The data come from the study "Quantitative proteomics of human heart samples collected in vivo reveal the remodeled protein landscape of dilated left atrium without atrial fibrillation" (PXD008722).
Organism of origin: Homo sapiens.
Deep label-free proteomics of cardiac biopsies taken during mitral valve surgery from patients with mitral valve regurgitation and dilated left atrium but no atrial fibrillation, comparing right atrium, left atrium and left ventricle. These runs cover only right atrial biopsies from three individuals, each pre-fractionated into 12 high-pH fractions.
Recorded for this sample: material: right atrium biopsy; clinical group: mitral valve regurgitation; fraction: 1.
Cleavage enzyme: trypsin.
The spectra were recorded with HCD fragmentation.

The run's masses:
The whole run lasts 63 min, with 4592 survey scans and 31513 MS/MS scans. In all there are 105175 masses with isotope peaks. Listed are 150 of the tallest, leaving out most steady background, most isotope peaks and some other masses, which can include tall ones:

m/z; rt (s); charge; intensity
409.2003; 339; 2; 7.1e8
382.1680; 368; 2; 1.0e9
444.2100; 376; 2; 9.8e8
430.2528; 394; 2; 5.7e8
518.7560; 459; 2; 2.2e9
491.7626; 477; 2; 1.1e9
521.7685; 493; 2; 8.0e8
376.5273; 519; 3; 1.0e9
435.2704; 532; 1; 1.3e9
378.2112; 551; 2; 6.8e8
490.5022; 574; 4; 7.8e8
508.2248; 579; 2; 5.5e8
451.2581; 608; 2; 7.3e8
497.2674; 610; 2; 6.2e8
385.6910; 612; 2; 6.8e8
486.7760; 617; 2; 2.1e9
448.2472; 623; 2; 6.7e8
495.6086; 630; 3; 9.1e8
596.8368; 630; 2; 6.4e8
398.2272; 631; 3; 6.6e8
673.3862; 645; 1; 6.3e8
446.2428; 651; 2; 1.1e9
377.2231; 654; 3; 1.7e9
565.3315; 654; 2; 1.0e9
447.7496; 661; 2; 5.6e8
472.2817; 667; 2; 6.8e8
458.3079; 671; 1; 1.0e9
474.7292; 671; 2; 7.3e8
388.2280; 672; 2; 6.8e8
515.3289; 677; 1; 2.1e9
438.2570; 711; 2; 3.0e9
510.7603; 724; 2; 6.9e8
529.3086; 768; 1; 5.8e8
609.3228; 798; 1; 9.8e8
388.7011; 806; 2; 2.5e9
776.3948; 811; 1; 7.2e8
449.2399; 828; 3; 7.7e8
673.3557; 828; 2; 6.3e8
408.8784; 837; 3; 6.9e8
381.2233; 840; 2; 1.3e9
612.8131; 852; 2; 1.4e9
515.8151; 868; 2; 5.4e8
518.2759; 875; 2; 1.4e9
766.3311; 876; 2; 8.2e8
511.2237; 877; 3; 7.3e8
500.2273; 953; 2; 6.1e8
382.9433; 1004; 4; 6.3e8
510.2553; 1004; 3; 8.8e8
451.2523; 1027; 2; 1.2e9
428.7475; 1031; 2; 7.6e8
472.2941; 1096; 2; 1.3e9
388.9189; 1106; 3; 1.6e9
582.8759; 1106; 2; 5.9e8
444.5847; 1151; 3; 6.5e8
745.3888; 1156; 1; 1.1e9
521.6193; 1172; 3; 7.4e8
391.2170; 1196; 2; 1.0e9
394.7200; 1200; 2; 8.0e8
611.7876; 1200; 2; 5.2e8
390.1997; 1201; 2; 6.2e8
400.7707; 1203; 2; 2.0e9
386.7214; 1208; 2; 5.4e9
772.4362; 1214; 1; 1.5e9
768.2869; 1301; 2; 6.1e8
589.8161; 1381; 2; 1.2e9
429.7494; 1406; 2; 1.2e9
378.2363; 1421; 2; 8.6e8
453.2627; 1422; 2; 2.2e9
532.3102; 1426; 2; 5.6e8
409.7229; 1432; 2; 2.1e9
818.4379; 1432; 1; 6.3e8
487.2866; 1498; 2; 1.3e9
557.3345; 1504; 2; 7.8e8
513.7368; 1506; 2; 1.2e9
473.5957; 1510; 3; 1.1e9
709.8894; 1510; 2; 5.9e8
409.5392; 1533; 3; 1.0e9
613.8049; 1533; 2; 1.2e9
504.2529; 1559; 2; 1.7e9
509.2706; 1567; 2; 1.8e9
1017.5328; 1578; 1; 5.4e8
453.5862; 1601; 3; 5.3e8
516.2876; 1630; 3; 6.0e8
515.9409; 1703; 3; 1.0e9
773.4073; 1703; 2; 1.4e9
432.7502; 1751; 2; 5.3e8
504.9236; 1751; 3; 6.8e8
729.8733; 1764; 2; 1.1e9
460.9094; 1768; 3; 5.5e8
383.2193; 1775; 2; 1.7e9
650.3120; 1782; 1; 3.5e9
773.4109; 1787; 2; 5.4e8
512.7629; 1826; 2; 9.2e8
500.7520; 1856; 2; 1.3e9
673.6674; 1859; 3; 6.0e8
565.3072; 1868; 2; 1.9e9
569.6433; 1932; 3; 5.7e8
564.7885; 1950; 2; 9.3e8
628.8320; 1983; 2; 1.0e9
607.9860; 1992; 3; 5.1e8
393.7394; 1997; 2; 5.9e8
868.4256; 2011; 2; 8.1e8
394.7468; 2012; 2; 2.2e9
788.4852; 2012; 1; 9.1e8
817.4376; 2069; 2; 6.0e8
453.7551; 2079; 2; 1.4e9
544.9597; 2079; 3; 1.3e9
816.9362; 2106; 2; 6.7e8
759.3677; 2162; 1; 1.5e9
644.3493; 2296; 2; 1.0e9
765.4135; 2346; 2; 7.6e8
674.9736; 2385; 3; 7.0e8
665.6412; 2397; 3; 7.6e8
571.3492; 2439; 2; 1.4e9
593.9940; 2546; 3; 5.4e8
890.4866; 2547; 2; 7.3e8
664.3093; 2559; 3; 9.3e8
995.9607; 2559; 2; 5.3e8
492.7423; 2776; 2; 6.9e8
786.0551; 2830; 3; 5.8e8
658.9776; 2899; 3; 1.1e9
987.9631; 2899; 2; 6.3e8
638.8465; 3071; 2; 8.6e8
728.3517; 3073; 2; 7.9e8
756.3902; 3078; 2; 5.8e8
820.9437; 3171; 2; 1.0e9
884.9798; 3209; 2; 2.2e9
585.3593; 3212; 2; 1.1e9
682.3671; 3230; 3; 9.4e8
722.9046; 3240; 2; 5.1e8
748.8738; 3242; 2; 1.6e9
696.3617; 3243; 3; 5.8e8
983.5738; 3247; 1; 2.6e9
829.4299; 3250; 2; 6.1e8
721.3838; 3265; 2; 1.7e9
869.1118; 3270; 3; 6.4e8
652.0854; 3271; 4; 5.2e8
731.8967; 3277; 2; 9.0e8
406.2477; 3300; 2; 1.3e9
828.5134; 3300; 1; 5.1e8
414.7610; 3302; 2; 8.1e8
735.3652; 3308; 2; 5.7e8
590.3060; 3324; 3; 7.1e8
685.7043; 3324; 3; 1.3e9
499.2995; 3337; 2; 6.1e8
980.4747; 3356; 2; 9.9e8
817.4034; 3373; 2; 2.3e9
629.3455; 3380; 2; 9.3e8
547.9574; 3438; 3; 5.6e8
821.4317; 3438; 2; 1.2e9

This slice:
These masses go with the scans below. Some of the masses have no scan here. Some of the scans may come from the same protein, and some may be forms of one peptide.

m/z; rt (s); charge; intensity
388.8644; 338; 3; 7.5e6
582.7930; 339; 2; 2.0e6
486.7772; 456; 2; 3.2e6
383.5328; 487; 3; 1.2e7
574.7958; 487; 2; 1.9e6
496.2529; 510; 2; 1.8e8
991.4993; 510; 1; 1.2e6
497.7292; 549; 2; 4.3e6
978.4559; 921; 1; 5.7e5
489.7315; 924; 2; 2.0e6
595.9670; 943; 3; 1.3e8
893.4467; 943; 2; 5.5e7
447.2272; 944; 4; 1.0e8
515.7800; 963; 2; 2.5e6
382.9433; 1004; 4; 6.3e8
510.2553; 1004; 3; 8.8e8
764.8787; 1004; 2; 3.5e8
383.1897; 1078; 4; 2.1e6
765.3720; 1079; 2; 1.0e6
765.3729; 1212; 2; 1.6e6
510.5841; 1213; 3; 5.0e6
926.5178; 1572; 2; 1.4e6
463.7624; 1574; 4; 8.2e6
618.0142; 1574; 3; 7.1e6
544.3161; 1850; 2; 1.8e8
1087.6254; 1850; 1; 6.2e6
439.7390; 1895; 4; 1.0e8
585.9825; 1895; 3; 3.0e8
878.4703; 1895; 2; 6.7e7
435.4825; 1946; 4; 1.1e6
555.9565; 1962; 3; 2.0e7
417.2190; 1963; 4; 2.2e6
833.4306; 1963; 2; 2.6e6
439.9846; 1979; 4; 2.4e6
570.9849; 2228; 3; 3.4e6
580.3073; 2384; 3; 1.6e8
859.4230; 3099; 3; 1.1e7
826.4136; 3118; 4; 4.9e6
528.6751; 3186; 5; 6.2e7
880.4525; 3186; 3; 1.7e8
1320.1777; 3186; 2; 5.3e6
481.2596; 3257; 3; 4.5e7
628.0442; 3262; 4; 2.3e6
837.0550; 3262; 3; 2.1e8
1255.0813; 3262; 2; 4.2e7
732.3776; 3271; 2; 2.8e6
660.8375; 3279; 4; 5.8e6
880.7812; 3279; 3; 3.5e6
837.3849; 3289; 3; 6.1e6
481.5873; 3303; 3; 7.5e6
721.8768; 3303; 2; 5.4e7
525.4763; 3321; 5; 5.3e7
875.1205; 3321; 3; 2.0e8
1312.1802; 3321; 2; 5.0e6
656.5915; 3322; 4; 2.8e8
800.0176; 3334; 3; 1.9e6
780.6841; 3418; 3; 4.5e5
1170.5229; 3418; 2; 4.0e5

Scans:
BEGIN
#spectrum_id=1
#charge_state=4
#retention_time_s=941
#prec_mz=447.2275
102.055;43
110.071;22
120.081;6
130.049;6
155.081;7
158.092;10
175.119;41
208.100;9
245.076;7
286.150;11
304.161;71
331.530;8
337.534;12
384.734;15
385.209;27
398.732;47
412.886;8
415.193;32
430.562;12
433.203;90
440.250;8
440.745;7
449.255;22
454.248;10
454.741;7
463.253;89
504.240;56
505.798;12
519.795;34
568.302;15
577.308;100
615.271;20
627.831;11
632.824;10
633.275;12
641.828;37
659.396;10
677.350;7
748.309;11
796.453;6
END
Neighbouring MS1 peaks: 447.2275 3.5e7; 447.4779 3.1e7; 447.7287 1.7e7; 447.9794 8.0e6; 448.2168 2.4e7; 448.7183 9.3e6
Ranking:
  FRKVQHELDEAEER, probability 99%
Marked peaks: 102.055 imm(E), 110.071 imm(H), 120.081 imm(F), 158.092 y1-NH3, 175.119 y1, 208.100 y3-H2O^2, 245.076 internal DE, 286.150 y2-H2O, 304.161 y2, 385.209 b9^3, 398.732 b6^2, 415.193 y3-H2O, 433.203 y3, 454.248 b7-H2O^2, 454.741 b7-NH3^2, 463.253 b7^2, 504.240 y4, 519.795 b8^2, 568.302 b9-H2O^2, 577.308 b9^2, 615.271 y5-H2O, 632.824 b10-H2O^2, 641.828 b10^2, 659.396 b5, 677.350 b11^2, 748.309 y6, 796.453 b6

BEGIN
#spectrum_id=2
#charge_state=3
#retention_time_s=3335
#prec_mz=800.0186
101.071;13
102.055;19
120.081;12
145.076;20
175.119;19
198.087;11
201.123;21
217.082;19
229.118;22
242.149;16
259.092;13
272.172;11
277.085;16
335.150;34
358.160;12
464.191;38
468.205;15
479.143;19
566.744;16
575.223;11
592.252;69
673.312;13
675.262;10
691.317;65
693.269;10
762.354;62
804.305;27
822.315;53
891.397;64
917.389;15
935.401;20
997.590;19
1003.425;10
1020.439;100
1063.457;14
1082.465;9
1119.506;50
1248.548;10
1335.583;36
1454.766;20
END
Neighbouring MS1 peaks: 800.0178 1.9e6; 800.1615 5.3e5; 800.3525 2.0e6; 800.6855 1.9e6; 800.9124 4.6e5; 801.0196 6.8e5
Ranking:
  M[+15.9949]ESDLTQ[+0.9840]LQSEVEEAVQEC[+57.0215]R, probability 99%
Marked peaks: 101.071 imm(Q), 102.055 imm(E), 175.119 y1, 201.123 internal DL-CO, 217.082 internal ES, 229.118 internal DL, 242.149 internal LQ, 259.092 internal EE, 277.085 b2, 335.150 y2, 358.160 internal EVE, 464.191 y3, 479.143 b4, 575.223 y4-NH3, 592.252 y4, 673.312 y5-H2O, 675.262 b6-H2O, 691.317 y5, 693.269 b6, 762.354 y6, 804.305 b7-H2O, 822.315 b7, 891.397 y7, 917.389 b8-H2O, 935.401 b8, 1020.439 y8, 1063.457 b9, 1119.506 y9, 1248.548 y10, 1335.583 y11

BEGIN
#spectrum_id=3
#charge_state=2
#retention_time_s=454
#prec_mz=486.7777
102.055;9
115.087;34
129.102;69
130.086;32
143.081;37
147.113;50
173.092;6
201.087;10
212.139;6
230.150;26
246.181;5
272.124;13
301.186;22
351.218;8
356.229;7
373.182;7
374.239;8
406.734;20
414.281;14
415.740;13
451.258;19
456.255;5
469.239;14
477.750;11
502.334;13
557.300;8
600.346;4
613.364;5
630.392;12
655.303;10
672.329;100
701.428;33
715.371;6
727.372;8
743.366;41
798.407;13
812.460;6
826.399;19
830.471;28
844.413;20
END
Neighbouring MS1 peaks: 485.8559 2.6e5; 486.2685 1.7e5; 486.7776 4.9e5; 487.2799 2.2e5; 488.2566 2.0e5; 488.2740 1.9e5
Ranking:
  AAEAQKQVK, probability 99%
Marked peaks: 102.055 imm(E), 115.087 a2, 129.102 y1-H2O, 130.086 y1-NH3, 143.081 b2, 147.113 y1, 173.092 internal AE-CO, 201.087 internal AE, 246.181 y2, 272.124 b3, 351.218 y6^2, 356.229 y3-H2O, 374.239 y3, 406.734 y7-H2O^2, 415.740 y7^2, 451.258 y8^2, 456.255 internal AQKQ, 502.334 y4, 613.364 y5-NH3, 630.392 y5, 701.428 y6, 727.372 b7, 812.460 y7-H2O, 830.471 y7

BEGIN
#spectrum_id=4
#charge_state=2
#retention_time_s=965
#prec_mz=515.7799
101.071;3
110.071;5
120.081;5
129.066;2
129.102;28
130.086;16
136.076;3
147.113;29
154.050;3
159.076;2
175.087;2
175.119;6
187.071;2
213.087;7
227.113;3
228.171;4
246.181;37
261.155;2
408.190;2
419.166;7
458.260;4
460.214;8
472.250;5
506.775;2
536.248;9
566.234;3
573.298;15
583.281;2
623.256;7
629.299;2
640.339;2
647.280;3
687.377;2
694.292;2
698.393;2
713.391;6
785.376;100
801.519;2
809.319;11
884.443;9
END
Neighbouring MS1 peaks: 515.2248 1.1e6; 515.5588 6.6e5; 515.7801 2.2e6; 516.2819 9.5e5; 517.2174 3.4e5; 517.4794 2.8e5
Ranking:
  SRSELPDVK, probability 98%
Marked peaks: 129.102 y1-H2O, 130.086 y1-NH3, 147.113 y1, 213.087 internal PD, 227.113 b2-NH3, 228.171 y2-H2O, 246.181 y2, 458.260 y4, 460.214 b4, 506.775 parent-H2O^2, 573.298 b5, 785.376 b7, 884.443 b8

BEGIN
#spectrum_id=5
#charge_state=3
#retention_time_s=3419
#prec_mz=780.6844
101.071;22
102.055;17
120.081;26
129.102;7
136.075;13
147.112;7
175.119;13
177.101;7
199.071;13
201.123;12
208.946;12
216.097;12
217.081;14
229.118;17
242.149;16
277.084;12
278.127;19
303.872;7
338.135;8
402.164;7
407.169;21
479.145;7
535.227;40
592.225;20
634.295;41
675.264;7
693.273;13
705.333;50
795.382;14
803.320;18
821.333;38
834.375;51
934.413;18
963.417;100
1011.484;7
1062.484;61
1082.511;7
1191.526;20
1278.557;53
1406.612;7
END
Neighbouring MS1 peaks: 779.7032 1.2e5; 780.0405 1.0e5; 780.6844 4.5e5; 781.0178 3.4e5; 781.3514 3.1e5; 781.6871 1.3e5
Compared with scan 2, this peptide measures about 58.00 Da lighter. Recurring here: scan 2's b2, b4, b6 and y1.
Ranking:
  M[+15.9949]ESDLTQLQSEVEEAVQECR, probability 99%
Marked peaks: 101.071 imm(Q), 102.055 imm(E), 175.119 y1, 199.071 internal ES-H2O, 201.123 internal DL-CO, 216.097 internal QS, 217.081 internal ES, 229.118 internal DL, 242.149 internal QL, 277.084 b2, 278.127 y2, 407.169 y3, 479.145 b4, 535.227 y4, 592.225 b5, 634.295 y5, 675.264 b6-H2O, 693.273 b6, 705.333 y6, 803.320 b7-H2O, 821.333 b7, 834.375 y7, 934.413 b8, 963.417 y8, 1191.526 y10, 1278.557 b11, 1406.612 y12

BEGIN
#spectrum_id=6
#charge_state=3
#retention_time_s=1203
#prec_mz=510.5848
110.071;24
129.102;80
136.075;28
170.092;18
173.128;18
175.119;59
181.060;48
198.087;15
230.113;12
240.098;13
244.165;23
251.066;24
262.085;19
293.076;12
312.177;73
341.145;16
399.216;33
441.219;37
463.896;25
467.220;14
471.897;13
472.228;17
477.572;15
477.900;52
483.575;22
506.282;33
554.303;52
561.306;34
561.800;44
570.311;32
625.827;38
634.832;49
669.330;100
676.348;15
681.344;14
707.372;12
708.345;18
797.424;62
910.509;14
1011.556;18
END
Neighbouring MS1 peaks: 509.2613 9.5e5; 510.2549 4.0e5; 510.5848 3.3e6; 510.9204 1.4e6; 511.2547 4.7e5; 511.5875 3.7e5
Ranking:
  NM[+15.9949]EQTIKDLQ[+0.9840]HR, probability 99%
Marked peaks: 110.071 imm(H), 175.119 y1, 198.087 b2-CH4SO, 230.113 internal QT, 262.085 b2, 312.177 y2, 399.216 y6^2, 441.219 y3, 506.282 y8^2, 554.303 y4, 561.306 y9-H2O^2, 561.800 y9-NH3^2, 570.311 y9^2, 625.827 y10-H2O^2, 634.832 y10^2, 669.330 y5, 676.348 y11-CH4SO^2, 708.345 y11^2, 797.424 y6, 910.509 y7, 1011.556 y8

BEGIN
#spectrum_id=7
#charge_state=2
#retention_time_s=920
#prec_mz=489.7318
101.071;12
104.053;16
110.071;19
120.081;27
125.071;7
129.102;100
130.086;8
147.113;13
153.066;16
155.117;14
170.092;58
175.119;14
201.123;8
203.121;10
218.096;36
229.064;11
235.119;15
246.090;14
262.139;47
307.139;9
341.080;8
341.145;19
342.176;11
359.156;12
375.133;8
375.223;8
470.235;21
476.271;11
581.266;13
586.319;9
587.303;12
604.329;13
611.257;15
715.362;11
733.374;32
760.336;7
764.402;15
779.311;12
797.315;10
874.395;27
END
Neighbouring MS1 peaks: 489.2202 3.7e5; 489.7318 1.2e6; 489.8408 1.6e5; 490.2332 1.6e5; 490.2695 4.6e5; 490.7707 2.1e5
Ranking:
  NMEQTIKD, probability 99%
Marked peaks: 101.071 imm(Q), 104.053 imm(M), 218.096 a2, 229.064 b2-NH3, 246.090 b2, 262.139 y2, 341.145 internal EQT-H2O, 359.156 internal EQT, 375.133 b3, 375.223 y3, 476.271 y4, 586.319 y5-H2O, 587.303 y5-NH3, 604.329 y5, 715.362 y6-H2O, 733.374 y6

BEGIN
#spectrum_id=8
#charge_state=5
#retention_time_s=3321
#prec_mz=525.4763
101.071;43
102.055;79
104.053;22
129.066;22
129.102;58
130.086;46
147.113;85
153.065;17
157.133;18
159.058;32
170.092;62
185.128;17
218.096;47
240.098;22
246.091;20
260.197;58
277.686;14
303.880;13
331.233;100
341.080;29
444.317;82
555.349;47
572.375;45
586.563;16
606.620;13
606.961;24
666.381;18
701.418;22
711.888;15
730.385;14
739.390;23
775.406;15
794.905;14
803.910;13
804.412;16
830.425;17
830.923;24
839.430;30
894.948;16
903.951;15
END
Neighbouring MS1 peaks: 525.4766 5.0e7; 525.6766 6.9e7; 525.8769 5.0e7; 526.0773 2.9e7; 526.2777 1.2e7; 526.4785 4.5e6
Ranking:
  NMEQTIKDLQHRLDEAEQIALK, probability 90%
Marked peaks: 101.071 imm(Q), 102.055 imm(E), 104.053 imm(M), 129.102 y1-H2O, 130.086 y1-NH3, 147.113 y1, 157.133 internal IA-CO, 185.128 internal IA, 218.096 a2, 246.091 b2, 260.197 y2, 331.233 y3, 444.317 y4, 555.349 y5-NH3, 572.375 y5, 701.418 y6, 711.888 y12^2, 804.412 b13^2

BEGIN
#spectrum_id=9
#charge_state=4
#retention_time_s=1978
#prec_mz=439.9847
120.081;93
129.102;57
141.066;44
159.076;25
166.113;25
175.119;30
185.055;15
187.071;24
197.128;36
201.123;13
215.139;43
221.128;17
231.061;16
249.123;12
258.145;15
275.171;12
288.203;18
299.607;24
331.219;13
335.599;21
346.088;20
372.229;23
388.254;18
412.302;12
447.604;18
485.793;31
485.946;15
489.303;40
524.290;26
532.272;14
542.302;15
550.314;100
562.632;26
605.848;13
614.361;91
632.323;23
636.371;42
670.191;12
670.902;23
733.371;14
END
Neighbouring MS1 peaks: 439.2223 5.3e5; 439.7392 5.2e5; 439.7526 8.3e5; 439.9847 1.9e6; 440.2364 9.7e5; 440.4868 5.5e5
Ranking:
  AN[+0.9840]DDLKENIAIVERR, probability 95%
Marked peaks: 159.076 a2, 166.113 y2^2, 175.119 y1, 187.071 b2, 231.061 internal N[+0.9840]D, 258.145 internal KE, 331.219 y2, 346.088 internal N[+0.9840]DD, 372.229 y6^2, 447.604 y11^3, 485.793 y8^2, 485.946 y12^3, 524.290 y13^3, 542.302 y4-NH3, 550.314 y9^2, 562.632 y14^3, 605.848 y10-NH3^2, 614.361 y10^2, 670.902 y11^2

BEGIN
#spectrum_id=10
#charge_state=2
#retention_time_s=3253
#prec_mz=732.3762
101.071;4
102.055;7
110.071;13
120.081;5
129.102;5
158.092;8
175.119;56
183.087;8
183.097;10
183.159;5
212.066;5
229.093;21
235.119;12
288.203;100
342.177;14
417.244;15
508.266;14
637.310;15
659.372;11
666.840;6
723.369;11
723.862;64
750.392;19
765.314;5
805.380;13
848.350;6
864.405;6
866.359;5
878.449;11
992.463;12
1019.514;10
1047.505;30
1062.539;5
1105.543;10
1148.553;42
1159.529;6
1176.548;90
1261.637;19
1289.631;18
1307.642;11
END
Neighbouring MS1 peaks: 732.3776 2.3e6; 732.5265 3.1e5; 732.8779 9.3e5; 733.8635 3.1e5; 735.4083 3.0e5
Ranking:
  NNLLQAELEELR and a sodium ion in place of a proton (+21.982 Da), position not fixed by the fragments, probability 90%
Marked peaks: 101.071 imm(Q), 102.055 imm(E), 158.092 y1-NH3, 175.119 y1, 212.066 b2-NH3, 229.093 b2, 288.203 y2, 342.177 b3, 417.244 y3, 659.372 y5, 666.840 y11-NH3^2, 723.369 parent-H2O^2, 723.862 parent-NH3^2, 805.380 b7, 864.405 y7-NH3, 992.463 y8-NH3, 1019.514 a9, 1047.505 b9, 1105.543 y9-NH3, 1148.553 a10, 1159.529 b10-NH3, 1176.548 b10, 1261.637 a11, 1289.631 b11

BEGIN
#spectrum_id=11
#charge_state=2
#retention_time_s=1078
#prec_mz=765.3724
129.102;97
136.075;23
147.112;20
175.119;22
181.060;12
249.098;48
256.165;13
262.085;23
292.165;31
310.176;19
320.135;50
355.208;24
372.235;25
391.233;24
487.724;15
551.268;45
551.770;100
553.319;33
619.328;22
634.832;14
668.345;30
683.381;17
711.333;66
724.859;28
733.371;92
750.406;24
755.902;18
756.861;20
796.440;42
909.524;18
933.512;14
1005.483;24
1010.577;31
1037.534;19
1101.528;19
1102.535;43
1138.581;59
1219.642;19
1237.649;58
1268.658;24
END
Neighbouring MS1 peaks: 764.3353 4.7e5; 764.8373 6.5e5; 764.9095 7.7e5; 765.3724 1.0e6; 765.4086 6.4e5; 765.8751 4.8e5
The same neutral mass as scan 6, at another charge, but 2 min earlier. A modification may sit on another residue here, which would move the fragments between the two sites. The peaks in common include scan 6's b2, y1 and y10^2.
Ranking:
  NM[+15.9949]EQ[+0.9840]TIKDLQHR, probability 98%
Marked peaks: 175.119 y1, 262.085 b2, 553.319 y4, 634.832 y10^2, 668.345 y5, 733.371 parent-CH4SO^2, 756.861 parent-NH3^2, 796.440 y6, 909.524 y7, 1010.577 y8, 1268.658 y10

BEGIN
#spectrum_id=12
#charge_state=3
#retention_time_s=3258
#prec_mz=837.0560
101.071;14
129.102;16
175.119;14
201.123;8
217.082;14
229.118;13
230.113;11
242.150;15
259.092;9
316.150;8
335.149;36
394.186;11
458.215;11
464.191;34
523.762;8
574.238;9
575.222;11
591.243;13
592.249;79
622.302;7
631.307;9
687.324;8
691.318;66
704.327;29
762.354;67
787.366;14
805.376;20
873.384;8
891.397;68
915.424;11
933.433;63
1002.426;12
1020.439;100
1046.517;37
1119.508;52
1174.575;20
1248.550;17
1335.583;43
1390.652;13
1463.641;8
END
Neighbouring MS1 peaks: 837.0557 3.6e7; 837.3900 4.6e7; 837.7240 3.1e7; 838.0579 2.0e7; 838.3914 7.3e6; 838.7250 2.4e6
Relative to scan 2, the neutral mass is about 111.11 Da heavier. Recurring here: scan 2's y4, y5, y6, y7, y8, y9, y10 and y11. Shifted by that mass: scan 2's b7 to 933.433 (b8 here), b8 to 1046.517 (b9 here), b9 to 1174.575 (b10 here).
Ranking:
  KMESDLTQLQSEVEEAVQEC[+57.0215]R, probability 99%
Marked peaks: 101.071 imm(Q), 175.119 y1, 201.123 internal DL-CO, 217.082 internal ES, 229.118 internal DL, 230.113 internal TQ, 242.150 internal QL, 259.092 internal EE, 316.150 internal SDL, 335.149 y2, 394.186 b7-H2O^2, 464.191 y3, 523.762 b9^2, 574.238 y4-H2O, 575.222 y4-NH3, 591.243 b5, 592.249 y4, 622.302 b11-H2O^2, 631.307 b11^2, 691.318 y5, 704.327 b6, 762.354 y6, 787.366 b7-H2O, 805.376 b7, 873.384 y7-H2O, 891.397 y7, 915.424 b8-H2O, 933.433 b8, 1002.426 y8-H2O, 1020.439 y8, 1046.517 b9, 1119.508 y9, 1174.575 b10, 1248.550 y10, 1335.583 y11, 1390.652 b12, 1463.641 y12

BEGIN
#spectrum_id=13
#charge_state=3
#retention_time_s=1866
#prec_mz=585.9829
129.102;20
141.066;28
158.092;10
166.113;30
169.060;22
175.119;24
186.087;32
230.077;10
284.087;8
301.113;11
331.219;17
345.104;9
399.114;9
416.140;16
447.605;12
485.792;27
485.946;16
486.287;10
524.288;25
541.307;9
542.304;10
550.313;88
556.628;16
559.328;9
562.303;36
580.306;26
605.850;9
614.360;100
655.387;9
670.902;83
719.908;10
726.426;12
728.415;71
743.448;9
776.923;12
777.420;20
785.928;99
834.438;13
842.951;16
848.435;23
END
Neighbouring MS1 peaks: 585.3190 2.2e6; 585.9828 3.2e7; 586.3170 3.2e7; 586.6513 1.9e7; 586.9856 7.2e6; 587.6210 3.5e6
Against scan 9, this peptide measures about 0.98 Da lighter. Recurring here: scan 9's y2, y2^2, y8^2, y9^2, y10^2, y11^2, y12^3 and y13^3. Shifted by that mass, divided by the ion's charge: scan 9's b2 to 186.087, y14^3 to 562.303.
Ranking:
  ANDDLKENIAIVERR, probability 99%
Marked peaks: 158.092 a2, 166.113 y2^2, 169.060 b2-NH3, 175.119 y1, 186.087 b2, 230.077 internal ND, 284.087 b3-NH3, 301.113 b3, 331.219 y2, 345.104 internal NDD, 399.114 b4-NH3, 416.140 b4, 485.792 y8^2, 485.946 y12^3, 524.288 y13^3, 541.307 y9-H2O^2, 542.304 y4-NH3, 550.313 y9^2, 559.328 y4, 562.303 y14^3, 580.306 parent-NH3^3, 605.850 y10-NH3^2, 614.360 y10^2, 655.387 y5-NH3, 670.902 y11^2, 719.908 y12-NH3^2, 726.426 y6-NH3, 728.415 y12^2, 743.448 y6, 776.923 y13-H2O^2, 777.420 y13-NH3^2, 785.928 y13^2, 834.438 y14-NH3^2, 842.951 y14^2

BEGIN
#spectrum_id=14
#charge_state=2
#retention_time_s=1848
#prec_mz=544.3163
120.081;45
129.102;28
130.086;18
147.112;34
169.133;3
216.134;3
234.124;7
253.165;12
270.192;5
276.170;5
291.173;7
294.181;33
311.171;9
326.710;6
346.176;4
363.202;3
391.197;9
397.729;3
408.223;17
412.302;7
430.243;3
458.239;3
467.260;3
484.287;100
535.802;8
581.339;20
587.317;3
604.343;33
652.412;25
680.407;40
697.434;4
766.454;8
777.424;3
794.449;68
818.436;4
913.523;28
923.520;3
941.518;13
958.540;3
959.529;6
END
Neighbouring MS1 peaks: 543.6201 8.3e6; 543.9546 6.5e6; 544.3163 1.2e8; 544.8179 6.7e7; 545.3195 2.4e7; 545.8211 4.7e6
Ranking:
  LRVDPVNFK, probability 99%
Marked peaks: 120.081 imm(F), 129.102 y1-H2O, 130.086 y1-NH3, 147.112 y1, 253.165 b2-NH3, 270.192 b2, 276.170 y2-H2O, 291.173 b5^2, 294.181 y2, 311.171 internal PVN, 391.197 y3-NH3, 397.729 b7^2, 408.223 y3, 458.239 internal PVNF, 467.260 b4-NH3, 484.287 b4, 535.802 parent-NH3^2, 581.339 b5, 587.317 y5-NH3, 604.343 y5, 652.412 a6, 680.407 b6, 766.454 a7, 777.424 b7-NH3, 794.449 b7, 818.436 y7, 913.523 a8, 941.518 b8

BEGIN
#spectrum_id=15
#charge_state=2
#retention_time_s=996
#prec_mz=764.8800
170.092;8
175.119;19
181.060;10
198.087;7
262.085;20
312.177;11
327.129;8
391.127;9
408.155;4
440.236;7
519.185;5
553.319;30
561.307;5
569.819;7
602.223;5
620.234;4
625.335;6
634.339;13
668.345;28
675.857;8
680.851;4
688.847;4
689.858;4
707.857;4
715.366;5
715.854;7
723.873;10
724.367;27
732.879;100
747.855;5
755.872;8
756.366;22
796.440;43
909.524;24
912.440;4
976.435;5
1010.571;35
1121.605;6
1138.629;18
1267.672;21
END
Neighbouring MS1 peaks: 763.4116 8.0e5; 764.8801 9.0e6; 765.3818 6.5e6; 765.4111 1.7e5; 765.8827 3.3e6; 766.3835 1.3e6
Relative to scan 11, the neutral mass is about 0.98 Da lighter. The peaks in common include that scan's b2, y1, y4, y5, y6, y7 and y8. Shifted by that mass, divided by the ion's charge: scan 11's y10 to 1267.672, y10^2 to 634.339.
Ranking:
  NM[+15.9949]EQTIKDLQHR, probability 99%
Marked peaks: 175.119 y1, 198.087 b2-CH4SO, 262.085 b2, 312.177 y2, 327.129 b3-CH4SO, 391.127 b3, 440.236 y3, 519.185 b4, 553.319 y4, 561.307 y9-NH3^2, 569.819 y9^2, 602.223 b5-H2O, 620.234 b5, 625.335 y10-H2O^2, 634.339 y10^2, 668.345 y5, 675.857 y11-CH4SO^2, 707.857 y11^2, 732.879 parent-CH4SO^2, 755.872 parent-H2O^2, 756.366 parent-NH3^2, 796.440 y6, 909.524 y7, 912.440 b8-CH4SO, 976.435 b8, 1010.571 y8, 1121.605 y9-NH3, 1138.629 y9, 1267.672 y10

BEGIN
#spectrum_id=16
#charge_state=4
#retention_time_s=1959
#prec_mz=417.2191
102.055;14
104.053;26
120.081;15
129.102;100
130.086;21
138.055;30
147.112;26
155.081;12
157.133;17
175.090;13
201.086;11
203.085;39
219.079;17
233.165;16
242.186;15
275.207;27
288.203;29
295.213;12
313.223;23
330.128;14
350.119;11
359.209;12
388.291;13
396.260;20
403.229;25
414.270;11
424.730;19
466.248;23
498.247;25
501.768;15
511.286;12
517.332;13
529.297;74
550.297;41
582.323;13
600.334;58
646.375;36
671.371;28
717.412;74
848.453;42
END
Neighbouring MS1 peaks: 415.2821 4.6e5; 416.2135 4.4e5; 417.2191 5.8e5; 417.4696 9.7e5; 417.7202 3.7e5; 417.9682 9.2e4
Ranking:
  KAITDAAM[+15.9949]MAEELKK, probability 98%
Marked peaks: 102.055 imm(E), 104.053 imm(M), 129.102 y1-H2O, 130.086 y1-NH3, 147.112 y1, 175.090 internal MA-CO, 201.086 internal AE, 203.085 internal MA, 219.079 internal AM[+15.9949], 242.186 internal LK, 275.207 y2, 295.213 b3-H2O, 313.223 b3, 330.128 internal AEE, 350.119 internal AM[+15.9949]M, 359.209 y6^2, 388.291 y3, 396.260 b4-H2O, 414.270 b4, 424.730 y7^2, 466.248 y8-CH4SO^2, 498.247 y8^2, 511.286 b5-H2O, 517.332 y4, 529.297 b5, 582.323 b6-H2O, 600.334 b6, 646.375 y5, 671.371 b7, 717.412 y6, 848.453 y7

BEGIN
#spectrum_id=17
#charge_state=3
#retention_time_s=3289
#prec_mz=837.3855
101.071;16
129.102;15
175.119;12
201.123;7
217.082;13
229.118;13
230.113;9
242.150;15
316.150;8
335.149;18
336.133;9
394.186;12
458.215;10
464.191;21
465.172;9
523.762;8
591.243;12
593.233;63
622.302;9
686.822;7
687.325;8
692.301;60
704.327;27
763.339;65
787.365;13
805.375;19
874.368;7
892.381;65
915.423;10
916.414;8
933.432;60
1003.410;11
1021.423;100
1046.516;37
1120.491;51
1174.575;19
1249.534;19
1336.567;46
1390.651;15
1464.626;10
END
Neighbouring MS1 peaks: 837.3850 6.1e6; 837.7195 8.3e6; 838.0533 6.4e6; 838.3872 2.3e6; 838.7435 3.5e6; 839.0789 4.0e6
Against scan 12, this peptide measures about 0.99 Da heavier. The peaks in common include scan 12's b8, b9, b9^2, b10, b12, y1, y2 and y3. Moved by the same mass: that scan's y4 to 593.233, y5 to 692.301, y6 to 763.339, y7 to 892.381, y8 to 1021.423.
Ranking:
  KMESDLTQLQSEVEEAVQ[+0.9840]EC[+57.0215]R, probability 99%
Marked peaks: 101.071 imm(Q), 175.119 y1, 201.123 internal DL-CO, 217.082 internal ES, 229.118 internal DL, 230.113 internal TQ, 242.150 internal QL, 316.150 internal SDL, 335.149 y2, 394.186 b7-H2O^2, 464.191 y3, 523.762 b9^2, 591.243 b5, 593.233 y4, 622.302 b11-H2O^2, 686.822 b12-H2O^2, 687.325 b12-H2O^2 M+1, 692.301 y5, 704.327 b6, 763.339 y6, 787.365 b7-H2O, 805.375 b7, 874.368 y7-H2O, 892.381 y7, 915.423 b8-H2O, 916.414 b8-NH3, 933.432 b8, 1003.410 y8-H2O, 1021.423 y8, 1046.516 b9, 1120.491 y9, 1174.575 b10, 1249.534 y10, 1336.567 y11, 1390.651 b12, 1464.626 y12

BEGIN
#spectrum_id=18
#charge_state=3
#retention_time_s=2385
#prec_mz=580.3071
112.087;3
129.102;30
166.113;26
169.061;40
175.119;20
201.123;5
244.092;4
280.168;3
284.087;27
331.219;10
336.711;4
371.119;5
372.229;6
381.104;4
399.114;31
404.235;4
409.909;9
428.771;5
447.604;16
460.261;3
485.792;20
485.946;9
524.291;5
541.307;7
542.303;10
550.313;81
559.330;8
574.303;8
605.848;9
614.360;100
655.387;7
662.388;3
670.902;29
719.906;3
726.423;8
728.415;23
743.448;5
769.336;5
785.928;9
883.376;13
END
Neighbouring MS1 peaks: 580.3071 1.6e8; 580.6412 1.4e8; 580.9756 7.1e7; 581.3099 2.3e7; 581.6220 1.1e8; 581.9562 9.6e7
Relative to scan 13, this peptide measures about 17.03 Da lighter. Shared peaks include scan 13's y8^2, y9^2, y10^2, y11^2, y12^2, y12^3, y13^2 and y13^3. Shifted by that mass: that scan's b2 to 169.061, b3 to 284.087, b4 to 399.114.
Ranking:
  AN[-17.0265]DDLKENIAIVERR, probability 75%
  none of these, probability 25%
Marked peaks: 112.087 imm(R-NH3), 166.113 y2^2, 169.061 b2, 175.119 y1, 244.092 internal EN, 280.168 y4^2, 284.087 b3, 331.219 y2, 336.711 y5^2, 371.119 a4, 372.229 y6^2, 381.104 b4-H2O, 399.114 b4, 428.771 y7^2, 460.261 y3, 485.792 y8^2, 485.946 y12^3, 524.291 y13^3, 541.307 y9-H2O^2, 542.303 y4-NH3, 550.313 y9^2, 559.330 y4, 574.303 parent-H2O^3, 605.848 y10-NH3^2, 614.360 y10^2, 655.387 y5-NH3, 662.388 y11-NH3^2, 670.902 y11^2, 719.906 y12-NH3^2, 726.423 y6-NH3, 728.415 y12^2, 743.448 y6, 769.336 b7, 785.928 y13^2, 883.376 b8

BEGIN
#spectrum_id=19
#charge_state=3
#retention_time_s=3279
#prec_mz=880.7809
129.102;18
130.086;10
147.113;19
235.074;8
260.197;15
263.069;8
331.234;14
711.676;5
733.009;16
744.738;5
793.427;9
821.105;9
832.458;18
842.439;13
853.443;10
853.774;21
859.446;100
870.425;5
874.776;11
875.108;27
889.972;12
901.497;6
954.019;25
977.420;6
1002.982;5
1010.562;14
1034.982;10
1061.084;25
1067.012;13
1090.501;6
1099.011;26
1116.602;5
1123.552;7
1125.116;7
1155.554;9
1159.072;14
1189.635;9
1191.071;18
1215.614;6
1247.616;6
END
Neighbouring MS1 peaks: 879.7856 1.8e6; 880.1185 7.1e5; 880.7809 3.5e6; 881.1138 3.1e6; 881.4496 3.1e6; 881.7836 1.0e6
Compared with scan 8, the neutral mass is about 16.98 Da heavier. Recurring here: scan 8's y1, y2 and y3. Moved by the same mass: scan 8's b2 to 263.069.
Ranking:
  N[+0.9840]M[+15.9949]EQTIKDLQHRLDEAEQIALK, probability 99%
Marked peaks: 129.102 y1-H2O, 130.086 y1-NH3, 147.113 y1, 235.074 a2, 260.197 y2, 263.069 b2, 331.234 y3, 793.427 y20^3, 832.458 y14^2, 842.439 y21^3, 859.446 parent-CH4SO^3, 870.425 b14^2, 874.776 parent-H2O^3, 875.108 parent-NH3^3, 889.972 y15^2, 901.497 y8, 954.019 y16^2, 977.420 b8, 1010.562 y17^2, 1034.982 b17^2, 1061.084 y18^2, 1090.501 b9, 1099.011 b18^2, 1116.602 y19-NH3^2, 1125.116 y19^2, 1155.554 b19^2, 1189.635 y20^2, 1191.071 b20^2, 1247.616 b21^2

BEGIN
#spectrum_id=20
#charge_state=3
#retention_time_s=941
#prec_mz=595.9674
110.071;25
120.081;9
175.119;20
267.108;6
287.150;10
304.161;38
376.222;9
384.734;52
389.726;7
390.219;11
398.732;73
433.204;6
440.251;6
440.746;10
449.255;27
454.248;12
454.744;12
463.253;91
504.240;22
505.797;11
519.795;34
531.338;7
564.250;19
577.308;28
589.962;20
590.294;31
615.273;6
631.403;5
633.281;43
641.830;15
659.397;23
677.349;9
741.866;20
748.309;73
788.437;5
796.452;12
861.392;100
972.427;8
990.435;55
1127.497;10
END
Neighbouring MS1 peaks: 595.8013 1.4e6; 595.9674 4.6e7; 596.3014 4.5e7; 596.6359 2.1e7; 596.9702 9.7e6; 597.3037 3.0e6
The same neutral mass as scan 1, at another charge and at about the same time. Recurring here: that scan's b9^2, b10^2, b11^2, y1, y2, y3, y4 and y6.
Ranking:
  FRKVQHELDEAEER, probability 99%
Marked peaks: 110.071 imm(H), 120.081 imm(F), 175.119 y1, 267.108 internal HE, 287.150 b2-NH3, 304.161 y2, 389.726 b6-H2O^2, 390.219 b6-NH3^2, 398.732 b6^2, 433.204 y3, 454.248 b7-H2O^2, 454.744 b7-NH3^2, 463.253 b7^2, 504.240 y4, 519.795 b8^2, 531.338 b4, 564.250 y9^2, 577.308 b9^2, 589.962 parent-H2O^3, 590.294 parent-NH3^3, 615.273 y5-H2O, 631.403 a5, 633.281 y5, 641.830 b10^2, 659.397 b5, 677.349 b11^2, 741.866 b12^2, 748.309 y6, 796.452 b6, 861.392 y7, 972.427 y8-H2O, 990.435 y8, 1127.497 y9

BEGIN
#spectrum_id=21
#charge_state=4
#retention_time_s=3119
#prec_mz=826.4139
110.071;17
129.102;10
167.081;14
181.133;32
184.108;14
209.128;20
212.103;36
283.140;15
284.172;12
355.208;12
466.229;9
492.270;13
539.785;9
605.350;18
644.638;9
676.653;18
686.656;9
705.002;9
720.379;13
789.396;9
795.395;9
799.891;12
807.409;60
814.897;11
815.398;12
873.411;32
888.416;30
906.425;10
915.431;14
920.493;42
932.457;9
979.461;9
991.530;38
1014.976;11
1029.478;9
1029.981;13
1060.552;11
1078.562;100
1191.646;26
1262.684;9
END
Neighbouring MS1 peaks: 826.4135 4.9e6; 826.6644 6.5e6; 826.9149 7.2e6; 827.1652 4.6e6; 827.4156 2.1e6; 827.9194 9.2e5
Ranking: no peptide assigned

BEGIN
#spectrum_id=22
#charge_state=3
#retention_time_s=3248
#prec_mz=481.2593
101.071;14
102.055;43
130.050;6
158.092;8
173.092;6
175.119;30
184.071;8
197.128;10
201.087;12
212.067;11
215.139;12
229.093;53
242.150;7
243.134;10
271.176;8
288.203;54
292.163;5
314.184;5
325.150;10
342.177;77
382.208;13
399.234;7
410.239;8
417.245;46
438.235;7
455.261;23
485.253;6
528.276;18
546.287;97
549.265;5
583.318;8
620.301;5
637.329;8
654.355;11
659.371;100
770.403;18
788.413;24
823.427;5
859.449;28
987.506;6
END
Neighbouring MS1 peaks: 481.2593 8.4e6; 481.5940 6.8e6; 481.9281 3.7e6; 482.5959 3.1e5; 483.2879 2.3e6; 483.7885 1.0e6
Compared with scan 10, the neutral mass is about 21.98 Da lighter. Recurring here: scan 10's b2, b3, y1, y2, y3 and y5.
Ranking:
  NNLLQAELEELR, probability 99%
Marked peaks: 101.071 imm(Q), 102.055 imm(E), 158.092 y1-NH3, 173.092 internal AE-CO, 175.119 y1, 201.087 internal AE, 212.067 b2-NH3, 215.139 internal EL-CO, 229.093 b2, 242.150 internal LQ, 243.134 internal EL, 271.176 y2-NH3, 288.203 y2, 314.184 a3, 325.150 b3-NH3, 342.177 b3, 399.234 y3-H2O, 417.245 y3, 438.235 b4-NH3, 455.261 b4, 485.253 y8-H2O^2, 528.276 y4-H2O, 546.287 y4, 583.318 b5, 637.329 b6-NH3, 654.355 b6, 659.371 y5, 770.403 y6-H2O, 788.413 y6, 859.449 y7, 987.506 y8

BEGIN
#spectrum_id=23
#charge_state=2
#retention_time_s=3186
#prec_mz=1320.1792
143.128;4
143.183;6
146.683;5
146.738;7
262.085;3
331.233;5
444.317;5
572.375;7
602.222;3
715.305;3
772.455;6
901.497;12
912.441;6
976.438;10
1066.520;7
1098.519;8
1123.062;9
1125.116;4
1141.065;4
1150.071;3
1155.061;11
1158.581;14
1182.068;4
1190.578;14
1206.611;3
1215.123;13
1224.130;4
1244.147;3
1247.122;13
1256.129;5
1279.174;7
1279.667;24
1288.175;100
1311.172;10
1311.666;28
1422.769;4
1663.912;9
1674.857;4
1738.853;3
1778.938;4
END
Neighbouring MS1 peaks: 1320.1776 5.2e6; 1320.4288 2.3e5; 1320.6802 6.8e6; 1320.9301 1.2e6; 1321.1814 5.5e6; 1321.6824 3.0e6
Compared with scan 19, this peptide measures about 0.98 Da lighter. The peaks in common include that scan's y3, y8 and y19^2. Moved by the same mass, divided by the ion's charge: scan 19's b2 to 262.085, b8 to 976.438, b18^2 to 1098.519, b19^2 to 1155.061, b20^2 to 1190.578.
Ranking:
  NM[+15.9949]EQTIKDLQHRLDEAEQIALK, probability 99%
Marked peaks: 262.085 b2, 331.233 y3, 444.317 y4, 572.375 y5, 602.222 b5-H2O, 715.305 b6-H2O, 772.455 y7, 901.497 y8, 912.441 b8-CH4SO, 976.438 b8, 1098.519 b18^2, 1125.116 y19^2, 1155.061 b19^2, 1182.068 b20-NH3^2, 1190.578 b20^2, 1247.122 b21^2, 1288.175 parent-CH4SO^2, 1311.172 parent-H2O^2, 1311.666 parent-NH3^2, 1422.769 y12, 1663.912 y14, 1674.857 b14-CH4SO, 1738.853 b14, 1778.938 y15

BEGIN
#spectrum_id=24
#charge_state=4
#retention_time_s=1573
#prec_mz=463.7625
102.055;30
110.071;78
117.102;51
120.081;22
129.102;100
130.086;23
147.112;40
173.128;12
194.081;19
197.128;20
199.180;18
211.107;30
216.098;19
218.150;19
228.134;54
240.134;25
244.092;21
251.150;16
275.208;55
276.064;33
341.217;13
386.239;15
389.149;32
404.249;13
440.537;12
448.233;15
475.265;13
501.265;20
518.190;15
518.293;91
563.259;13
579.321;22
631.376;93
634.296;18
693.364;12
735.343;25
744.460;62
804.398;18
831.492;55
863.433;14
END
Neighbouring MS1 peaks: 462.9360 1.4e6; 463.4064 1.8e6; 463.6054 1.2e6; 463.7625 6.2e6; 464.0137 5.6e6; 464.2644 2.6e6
Ranking:
  VQLLHSQNTSLINQ[+0.9840]KK, probability 90%
  VQLLHSQNTSLIN[+0.9840]QKK, probability 5%
The fragments leave the site open.
Marked peaks (best match): 110.071 imm(H), 129.102 y1-H2O, 130.086 y1-NH3, 147.112 y1, 211.107 b2-NH3, 216.098 internal SQ, 228.134 b2, 244.092 internal NQ[+0.9840], 251.150 internal LH, 275.208 y2, 341.217 b3, 386.239 y3-H2O, 404.249 y3, 501.265 y4-NH3, 518.293 y4, 631.376 y5, 744.460 y6, 831.492 y7

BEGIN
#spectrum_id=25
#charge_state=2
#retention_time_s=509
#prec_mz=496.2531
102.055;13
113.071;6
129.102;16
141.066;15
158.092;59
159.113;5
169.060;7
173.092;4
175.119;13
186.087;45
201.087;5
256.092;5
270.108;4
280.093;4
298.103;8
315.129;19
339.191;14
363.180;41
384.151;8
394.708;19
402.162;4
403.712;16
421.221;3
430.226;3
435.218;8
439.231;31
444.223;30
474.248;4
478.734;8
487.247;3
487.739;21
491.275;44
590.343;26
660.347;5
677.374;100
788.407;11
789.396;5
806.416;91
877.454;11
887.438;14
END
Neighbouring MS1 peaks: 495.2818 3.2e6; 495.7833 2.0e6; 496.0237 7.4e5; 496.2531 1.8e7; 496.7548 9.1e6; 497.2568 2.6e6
Ranking:
  NAESVKGMR, probability 99%
Marked peaks: 102.055 imm(E), 158.092 a2, 169.060 b2-NH3, 173.092 internal AE-CO, 175.119 y1, 186.087 b2, 201.087 internal AE, 298.103 b3-NH3, 315.129 b3, 339.191 y6^2, 363.180 y3, 384.151 b4-H2O, 394.708 y7-H2O^2, 402.162 b4, 403.712 y7^2, 430.226 y8-H2O^2, 439.231 y8^2, 474.248 y4-NH3, 487.247 parent-H2O^2, 487.739 parent-NH3^2, 491.275 y4, 590.343 y5, 660.347 y6-NH3, 677.374 y6, 788.407 y7-H2O, 789.396 y7-NH3, 806.416 y7, 877.454 y8

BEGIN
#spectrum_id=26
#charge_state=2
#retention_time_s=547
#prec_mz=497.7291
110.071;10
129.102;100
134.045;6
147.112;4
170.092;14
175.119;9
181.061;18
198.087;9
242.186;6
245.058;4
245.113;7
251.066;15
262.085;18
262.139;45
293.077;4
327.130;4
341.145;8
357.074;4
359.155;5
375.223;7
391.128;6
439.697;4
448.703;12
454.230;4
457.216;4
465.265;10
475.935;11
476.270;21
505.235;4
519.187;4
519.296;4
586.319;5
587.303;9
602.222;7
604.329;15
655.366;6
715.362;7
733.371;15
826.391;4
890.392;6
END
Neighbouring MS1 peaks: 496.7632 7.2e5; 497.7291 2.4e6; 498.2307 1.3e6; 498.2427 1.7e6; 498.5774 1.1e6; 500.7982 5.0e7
Compared with scan 7, the neutral mass is about 15.99 Da heavier. The peaks in common include scan 7's y2, y3, y4, y5 and y6. Shifted by that mass: scan 7's b2 to 262.085, b3 to 391.128.
Ranking:
  NM[+15.9949]EQTIKD, probability 99%
Marked peaks: 134.045 y1, 198.087 b2-CH4SO, 245.058 b2-NH3, 245.113 y2-NH3, 262.085 b2, 262.139 y2, 327.130 b3-CH4SO, 341.145 internal EQT-H2O, 359.155 internal EQT, 375.223 y3, 391.128 b3, 476.270 y4, 519.187 b4, 586.319 y5-H2O, 587.303 y5-NH3, 602.222 b5-H2O, 604.329 y5, 715.362 y6-H2O, 733.371 y6

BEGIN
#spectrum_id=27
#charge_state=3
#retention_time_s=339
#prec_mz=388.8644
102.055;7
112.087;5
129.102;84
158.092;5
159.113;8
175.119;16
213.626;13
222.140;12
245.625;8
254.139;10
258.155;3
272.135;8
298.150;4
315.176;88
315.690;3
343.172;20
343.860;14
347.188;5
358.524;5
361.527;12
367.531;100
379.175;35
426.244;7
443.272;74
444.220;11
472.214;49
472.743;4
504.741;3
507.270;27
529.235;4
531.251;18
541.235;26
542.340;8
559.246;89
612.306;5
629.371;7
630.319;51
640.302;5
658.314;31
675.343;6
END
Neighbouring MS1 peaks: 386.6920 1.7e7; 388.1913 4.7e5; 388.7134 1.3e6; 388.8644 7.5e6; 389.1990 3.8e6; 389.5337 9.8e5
Ranking:
  RN[+0.9840]AESVKGM[+15.9949]R, probability 99%
Marked peaks: 102.055 imm(E), 112.087 imm(R-NH3), 158.092 y1-NH3, 175.119 y1, 222.140 y4-CH4SO^2, 245.625 y4-NH3^2, 254.139 y4^2, 258.155 y2-CH4SO, 272.135 b2, 315.176 a3, 343.172 b3, 347.188 y6^2, 367.531 parent-CH4SO^3, 379.175 y3, 443.272 y4-CH4SO, 444.220 a4, 472.214 b4, 472.743 y9-CH4SO^2, 504.741 y9^2, 507.270 y4, 531.251 a5, 541.235 b5-H2O, 542.340 y5-CH4SO, 559.246 b5, 629.371 y6-CH4SO, 630.319 a6, 640.302 b6-H2O, 658.314 b6

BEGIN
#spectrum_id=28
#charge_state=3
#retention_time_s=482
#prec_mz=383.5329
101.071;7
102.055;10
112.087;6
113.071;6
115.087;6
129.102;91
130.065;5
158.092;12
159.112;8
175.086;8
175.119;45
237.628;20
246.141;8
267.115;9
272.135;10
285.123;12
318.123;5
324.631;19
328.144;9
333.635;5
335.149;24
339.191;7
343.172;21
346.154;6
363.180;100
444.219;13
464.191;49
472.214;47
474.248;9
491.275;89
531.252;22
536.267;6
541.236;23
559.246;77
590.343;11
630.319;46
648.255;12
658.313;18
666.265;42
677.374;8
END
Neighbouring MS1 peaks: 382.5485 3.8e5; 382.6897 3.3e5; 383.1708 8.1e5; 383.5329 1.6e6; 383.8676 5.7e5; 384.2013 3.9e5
Against scan 27, the neutral mass is about 15.99 Da lighter. Shared peaks include that scan's b2, b3, b4, b5, b6 and y1. Moved by the same mass, divided by the ion's charge: that scan's y3 to 363.180, y4 to 491.275, y4^2 to 246.141, y6^2 to 339.191.
Ranking:
  RN[+0.9840]AESVKGMR, probability 99%
Marked peaks: 102.055 imm(E), 112.087 imm(R-NH3), 158.092 y1-NH3, 175.119 y1, 237.628 y4-NH3^2, 246.141 y4^2, 272.135 b2, 339.191 y6^2, 343.172 b3, 346.154 y3-NH3, 363.180 y3, 444.219 a4, 472.214 b4, 474.248 y4-NH3, 491.275 y4, 531.252 a5, 541.236 b5-H2O, 559.246 b5, 590.343 y5, 630.319 a6, 658.313 b6, 677.374 y6

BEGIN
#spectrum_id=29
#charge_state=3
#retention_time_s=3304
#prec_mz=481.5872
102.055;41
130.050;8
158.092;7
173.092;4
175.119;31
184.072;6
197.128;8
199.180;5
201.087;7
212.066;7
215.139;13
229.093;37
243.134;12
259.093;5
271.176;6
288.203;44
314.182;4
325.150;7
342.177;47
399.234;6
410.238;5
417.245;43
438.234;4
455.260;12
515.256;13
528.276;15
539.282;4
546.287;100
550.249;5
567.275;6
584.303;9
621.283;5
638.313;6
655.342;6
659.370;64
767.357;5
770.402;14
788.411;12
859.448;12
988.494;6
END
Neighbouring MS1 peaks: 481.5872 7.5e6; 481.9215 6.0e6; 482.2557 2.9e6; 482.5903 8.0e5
Compared with scan 22, this peptide measures about 0.98 Da heavier. The peaks in common include scan 22's b4, y1, y2, y3, y4, y5, y6 and y7. Moved by the same mass: that scan's b5 to 584.303, b6 to 655.342, y8 to 988.494.
Ranking:
  NNLLQ[+0.9840]AELEELR, probability 99%
Marked peaks: 102.055 imm(E), 158.092 y1-NH3, 173.092 internal Q[+0.9840]A-CO, 175.119 y1, 201.087 internal Q[+0.9840]A, 212.066 b2-NH3, 215.139 internal LQ[+0.9840]-CO, 229.093 b2, 243.134 internal LQ[+0.9840], 259.093 internal EE, 271.176 y2-NH3, 288.203 y2, 314.182 a3, 325.150 b3-NH3, 342.177 b3, 399.234 y3-H2O, 417.245 y3, 438.234 b4-NH3, 455.260 b4, 528.276 y4-H2O, 546.287 y4, 567.275 b5-NH3, 584.303 b5, 638.313 b6-NH3, 655.342 b6, 659.370 y5, 767.357 b7-NH3, 770.402 y6-H2O, 788.411 y6, 859.448 y7, 988.494 y8

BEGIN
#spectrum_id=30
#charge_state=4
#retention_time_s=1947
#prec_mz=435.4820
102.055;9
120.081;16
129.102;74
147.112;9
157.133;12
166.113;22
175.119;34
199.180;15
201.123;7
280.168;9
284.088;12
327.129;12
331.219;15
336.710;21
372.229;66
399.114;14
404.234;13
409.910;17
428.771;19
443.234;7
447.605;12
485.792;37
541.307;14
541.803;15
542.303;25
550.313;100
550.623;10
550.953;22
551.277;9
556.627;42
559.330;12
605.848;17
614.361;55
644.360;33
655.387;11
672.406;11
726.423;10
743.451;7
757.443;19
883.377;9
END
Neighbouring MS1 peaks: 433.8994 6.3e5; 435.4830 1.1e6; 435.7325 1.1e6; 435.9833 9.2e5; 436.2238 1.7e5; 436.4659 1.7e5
Relative to scan 13, the neutral mass is about 17.03 Da lighter. Recurring here: scan 13's y1, y2, y2^2, y4, y6, y8^2, y9^2 and y10^2. Moved by the same mass, divided by the ion's charge: that scan's b3 to 284.088, b4 to 399.114, y14^3 to 556.627.
Ranking:
  AN[-17.0265]DDLKENIAIVERR, probability 70%
  none of these, probability 30%
Marked peaks: 102.055 imm(E), 166.113 y2^2, 175.119 y1, 280.168 y4^2, 284.088 b3, 331.219 y2, 336.710 y5^2, 372.229 y6^2, 399.114 b4, 409.910 y10^3, 428.771 y7^2, 443.234 y3-NH3, 447.605 y11^3, 485.792 y8^2, 541.307 y9-H2O^2, 541.803 y9-NH3^2, 542.303 y4-NH3, 550.313 y9^2, 556.627 y14^3, 559.330 y4, 605.848 y10-NH3^2, 614.361 y10^2, 655.387 y5-NH3, 726.423 y6-NH3, 743.451 y6, 883.377 b8

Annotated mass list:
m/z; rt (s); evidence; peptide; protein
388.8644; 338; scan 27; RN[+0.9840]AESVKGM[+15.9949]R; MYH6 (or a close relative)
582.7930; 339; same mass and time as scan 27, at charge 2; RN[+0.9840]AESVKGM[+15.9949]R; MYH6 (or a close relative)
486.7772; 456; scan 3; AAEAQKQVK; MYH6 (or a close relative)
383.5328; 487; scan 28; RN[+0.9840]AESVKGMR; MYH6 (or a close relative)
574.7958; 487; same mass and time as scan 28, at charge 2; RN[+0.9840]AESVKGMR; MYH6 (or a close relative)
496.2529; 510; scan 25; NAESVKGMR; MYH6 (or a close relative)
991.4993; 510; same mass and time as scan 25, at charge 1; NAESVKGMR; MYH6 (or a close relative)
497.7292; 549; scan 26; NM[+15.9949]EQTIKD; MYH6 (or a close relative)
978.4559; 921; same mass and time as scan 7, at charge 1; NMEQTIKD; MYH6 (or a close relative)
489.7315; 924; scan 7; NMEQTIKD; MYH6 (or a close relative)
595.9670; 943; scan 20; FRKVQHELDEAEER; MYH6 (or a close relative)
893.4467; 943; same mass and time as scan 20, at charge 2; FRKVQHELDEAEER; MYH6 (or a close relative)
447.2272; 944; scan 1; FRKVQHELDEAEER; MYH6 (or a close relative)
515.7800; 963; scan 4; SRSELPDVK; VPS13A
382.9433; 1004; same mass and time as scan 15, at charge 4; NM[+15.9949]EQTIKDLQHR; MYH6 (or a close relative)
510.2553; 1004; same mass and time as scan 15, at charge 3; NM[+15.9949]EQTIKDLQHR; MYH6 (or a close relative)
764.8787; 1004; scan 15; NM[+15.9949]EQTIKDLQHR; MYH6 (or a close relative)
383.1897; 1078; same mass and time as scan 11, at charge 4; NM[+15.9949]EQ[+0.9840]TIKDLQHR; MYH6 (or a close relative)
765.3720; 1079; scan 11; NM[+15.9949]EQ[+0.9840]TIKDLQHR; MYH6 (or a close relative)
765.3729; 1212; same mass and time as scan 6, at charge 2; NM[+15.9949]EQTIKDLQ[+0.9840]HR; MYH6 (or a close relative)
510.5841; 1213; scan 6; NM[+15.9949]EQTIKDLQ[+0.9840]HR; MYH6 (or a close relative)
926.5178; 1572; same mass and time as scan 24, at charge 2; VQLLHSQNTSLINQ[+0.9840]KK (site uncertain); MYH6 (or a close relative)
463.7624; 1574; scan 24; VQLLHSQNTSLINQ[+0.9840]KK (site uncertain); MYH6 (or a close relative)
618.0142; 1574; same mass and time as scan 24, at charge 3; VQLLHSQNTSLINQ[+0.9840]KK (site uncertain); MYH6 (or a close relative)
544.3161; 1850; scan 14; LRVDPVNFK; HBA1 (or a close relative)
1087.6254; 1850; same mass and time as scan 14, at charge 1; LRVDPVNFK; HBA1 (or a close relative)
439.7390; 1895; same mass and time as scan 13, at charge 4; ANDDLKENIAIVERR; MYH6 (or a close relative)
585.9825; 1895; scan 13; ANDDLKENIAIVERR; MYH6 (or a close relative)
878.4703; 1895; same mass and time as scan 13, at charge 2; ANDDLKENIAIVERR; MYH6 (or a close relative)
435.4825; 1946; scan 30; AN[-17.0265]DDLKENIAIVERR (uncertain); MYH6 (or a close relative), if the peptide is right
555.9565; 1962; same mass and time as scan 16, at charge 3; KAITDAAM[+15.9949]MAEELKK; MYH6 (or a close relative)
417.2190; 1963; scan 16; KAITDAAM[+15.9949]MAEELKK; MYH6 (or a close relative)
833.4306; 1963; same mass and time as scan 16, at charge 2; KAITDAAM[+15.9949]MAEELKK; MYH6 (or a close relative)
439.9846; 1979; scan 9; AN[+0.9840]DDLKENIAIVERR; MYH6 (or a close relative)
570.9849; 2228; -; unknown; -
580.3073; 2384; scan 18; AN[-17.0265]DDLKENIAIVERR (uncertain); MYH6 (or a close relative), if the peptide is right
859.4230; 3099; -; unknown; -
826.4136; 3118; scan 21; unknown; -
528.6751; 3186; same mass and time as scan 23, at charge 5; NM[+15.9949]EQTIKDLQHRLDEAEQIALK; MYH6 (or a close relative)
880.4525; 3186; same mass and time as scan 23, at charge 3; NM[+15.9949]EQTIKDLQHRLDEAEQIALK; MYH6 (or a close relative)
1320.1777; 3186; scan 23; NM[+15.9949]EQTIKDLQHRLDEAEQIALK; MYH6 (or a close relative)
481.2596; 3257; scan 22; NNLLQAELEELR; MYH6 (or a close relative)
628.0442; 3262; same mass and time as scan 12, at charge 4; KMESDLTQLQSEVEEAVQEC[+57.0215]R; MYH6
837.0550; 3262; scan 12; KMESDLTQLQSEVEEAVQEC[+57.0215]R; MYH6
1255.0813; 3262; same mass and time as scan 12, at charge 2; KMESDLTQLQSEVEEAVQEC[+57.0215]R; MYH6
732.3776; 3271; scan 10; NNLLQAELEELR, carrying a sodium ion in place of a proton (+21.982 Da) at an undetermined site; MYH6 (or a close relative)
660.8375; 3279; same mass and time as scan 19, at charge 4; N[+0.9840]M[+15.9949]EQTIKDLQHRLDEAEQIALK; MYH6 (or a close relative)
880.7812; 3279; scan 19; N[+0.9840]M[+15.9949]EQTIKDLQHRLDEAEQIALK; MYH6 (or a close relative)
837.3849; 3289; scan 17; KMESDLTQLQSEVEEAVQ[+0.9840]EC[+57.0215]R; MYH6
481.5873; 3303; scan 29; NNLLQ[+0.9840]AELEELR; MYH6 (or a close relative)
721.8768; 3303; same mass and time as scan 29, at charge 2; NNLLQ[+0.9840]AELEELR; MYH6 (or a close relative)
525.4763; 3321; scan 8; NMEQTIKDLQHRLDEAEQIALK; MYH6 (or a close relative)
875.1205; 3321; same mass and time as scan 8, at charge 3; NMEQTIKDLQHRLDEAEQIALK; MYH6 (or a close relative)
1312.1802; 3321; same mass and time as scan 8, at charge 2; NMEQTIKDLQHRLDEAEQIALK; MYH6 (or a close relative)
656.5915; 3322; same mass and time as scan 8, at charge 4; NMEQTIKDLQHRLDEAEQIALK; MYH6 (or a close relative)
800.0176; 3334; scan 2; M[+15.9949]ESDLTQ[+0.9840]LQSEVEEAVQEC[+57.0215]R; MYH6
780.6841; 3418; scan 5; M[+15.9949]ESDLTQLQSEVEEAVQECR; MYH6
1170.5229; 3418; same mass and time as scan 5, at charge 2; M[+15.9949]ESDLTQLQSEVEEAVQECR; MYH6

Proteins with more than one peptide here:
- Scans 1, 2, 3, 5, 6, 7, 8, 9, 10, 11, 12, 13, 15, 16, 17, 19, 20, 22, 23, 24, 25, 26, 27, 28 and 29: 13 peptides of Myosin-6 (MYH6, P13533). These scans cover residues 1638-1646, 1665-1691, 1715-1751, 1759-1773, 1787-1808, 1834-1843 and 1898-1911 of its 1939 residues. 11 of the peptides could also come from a close relative. Scans 18 and 30 may belong here too.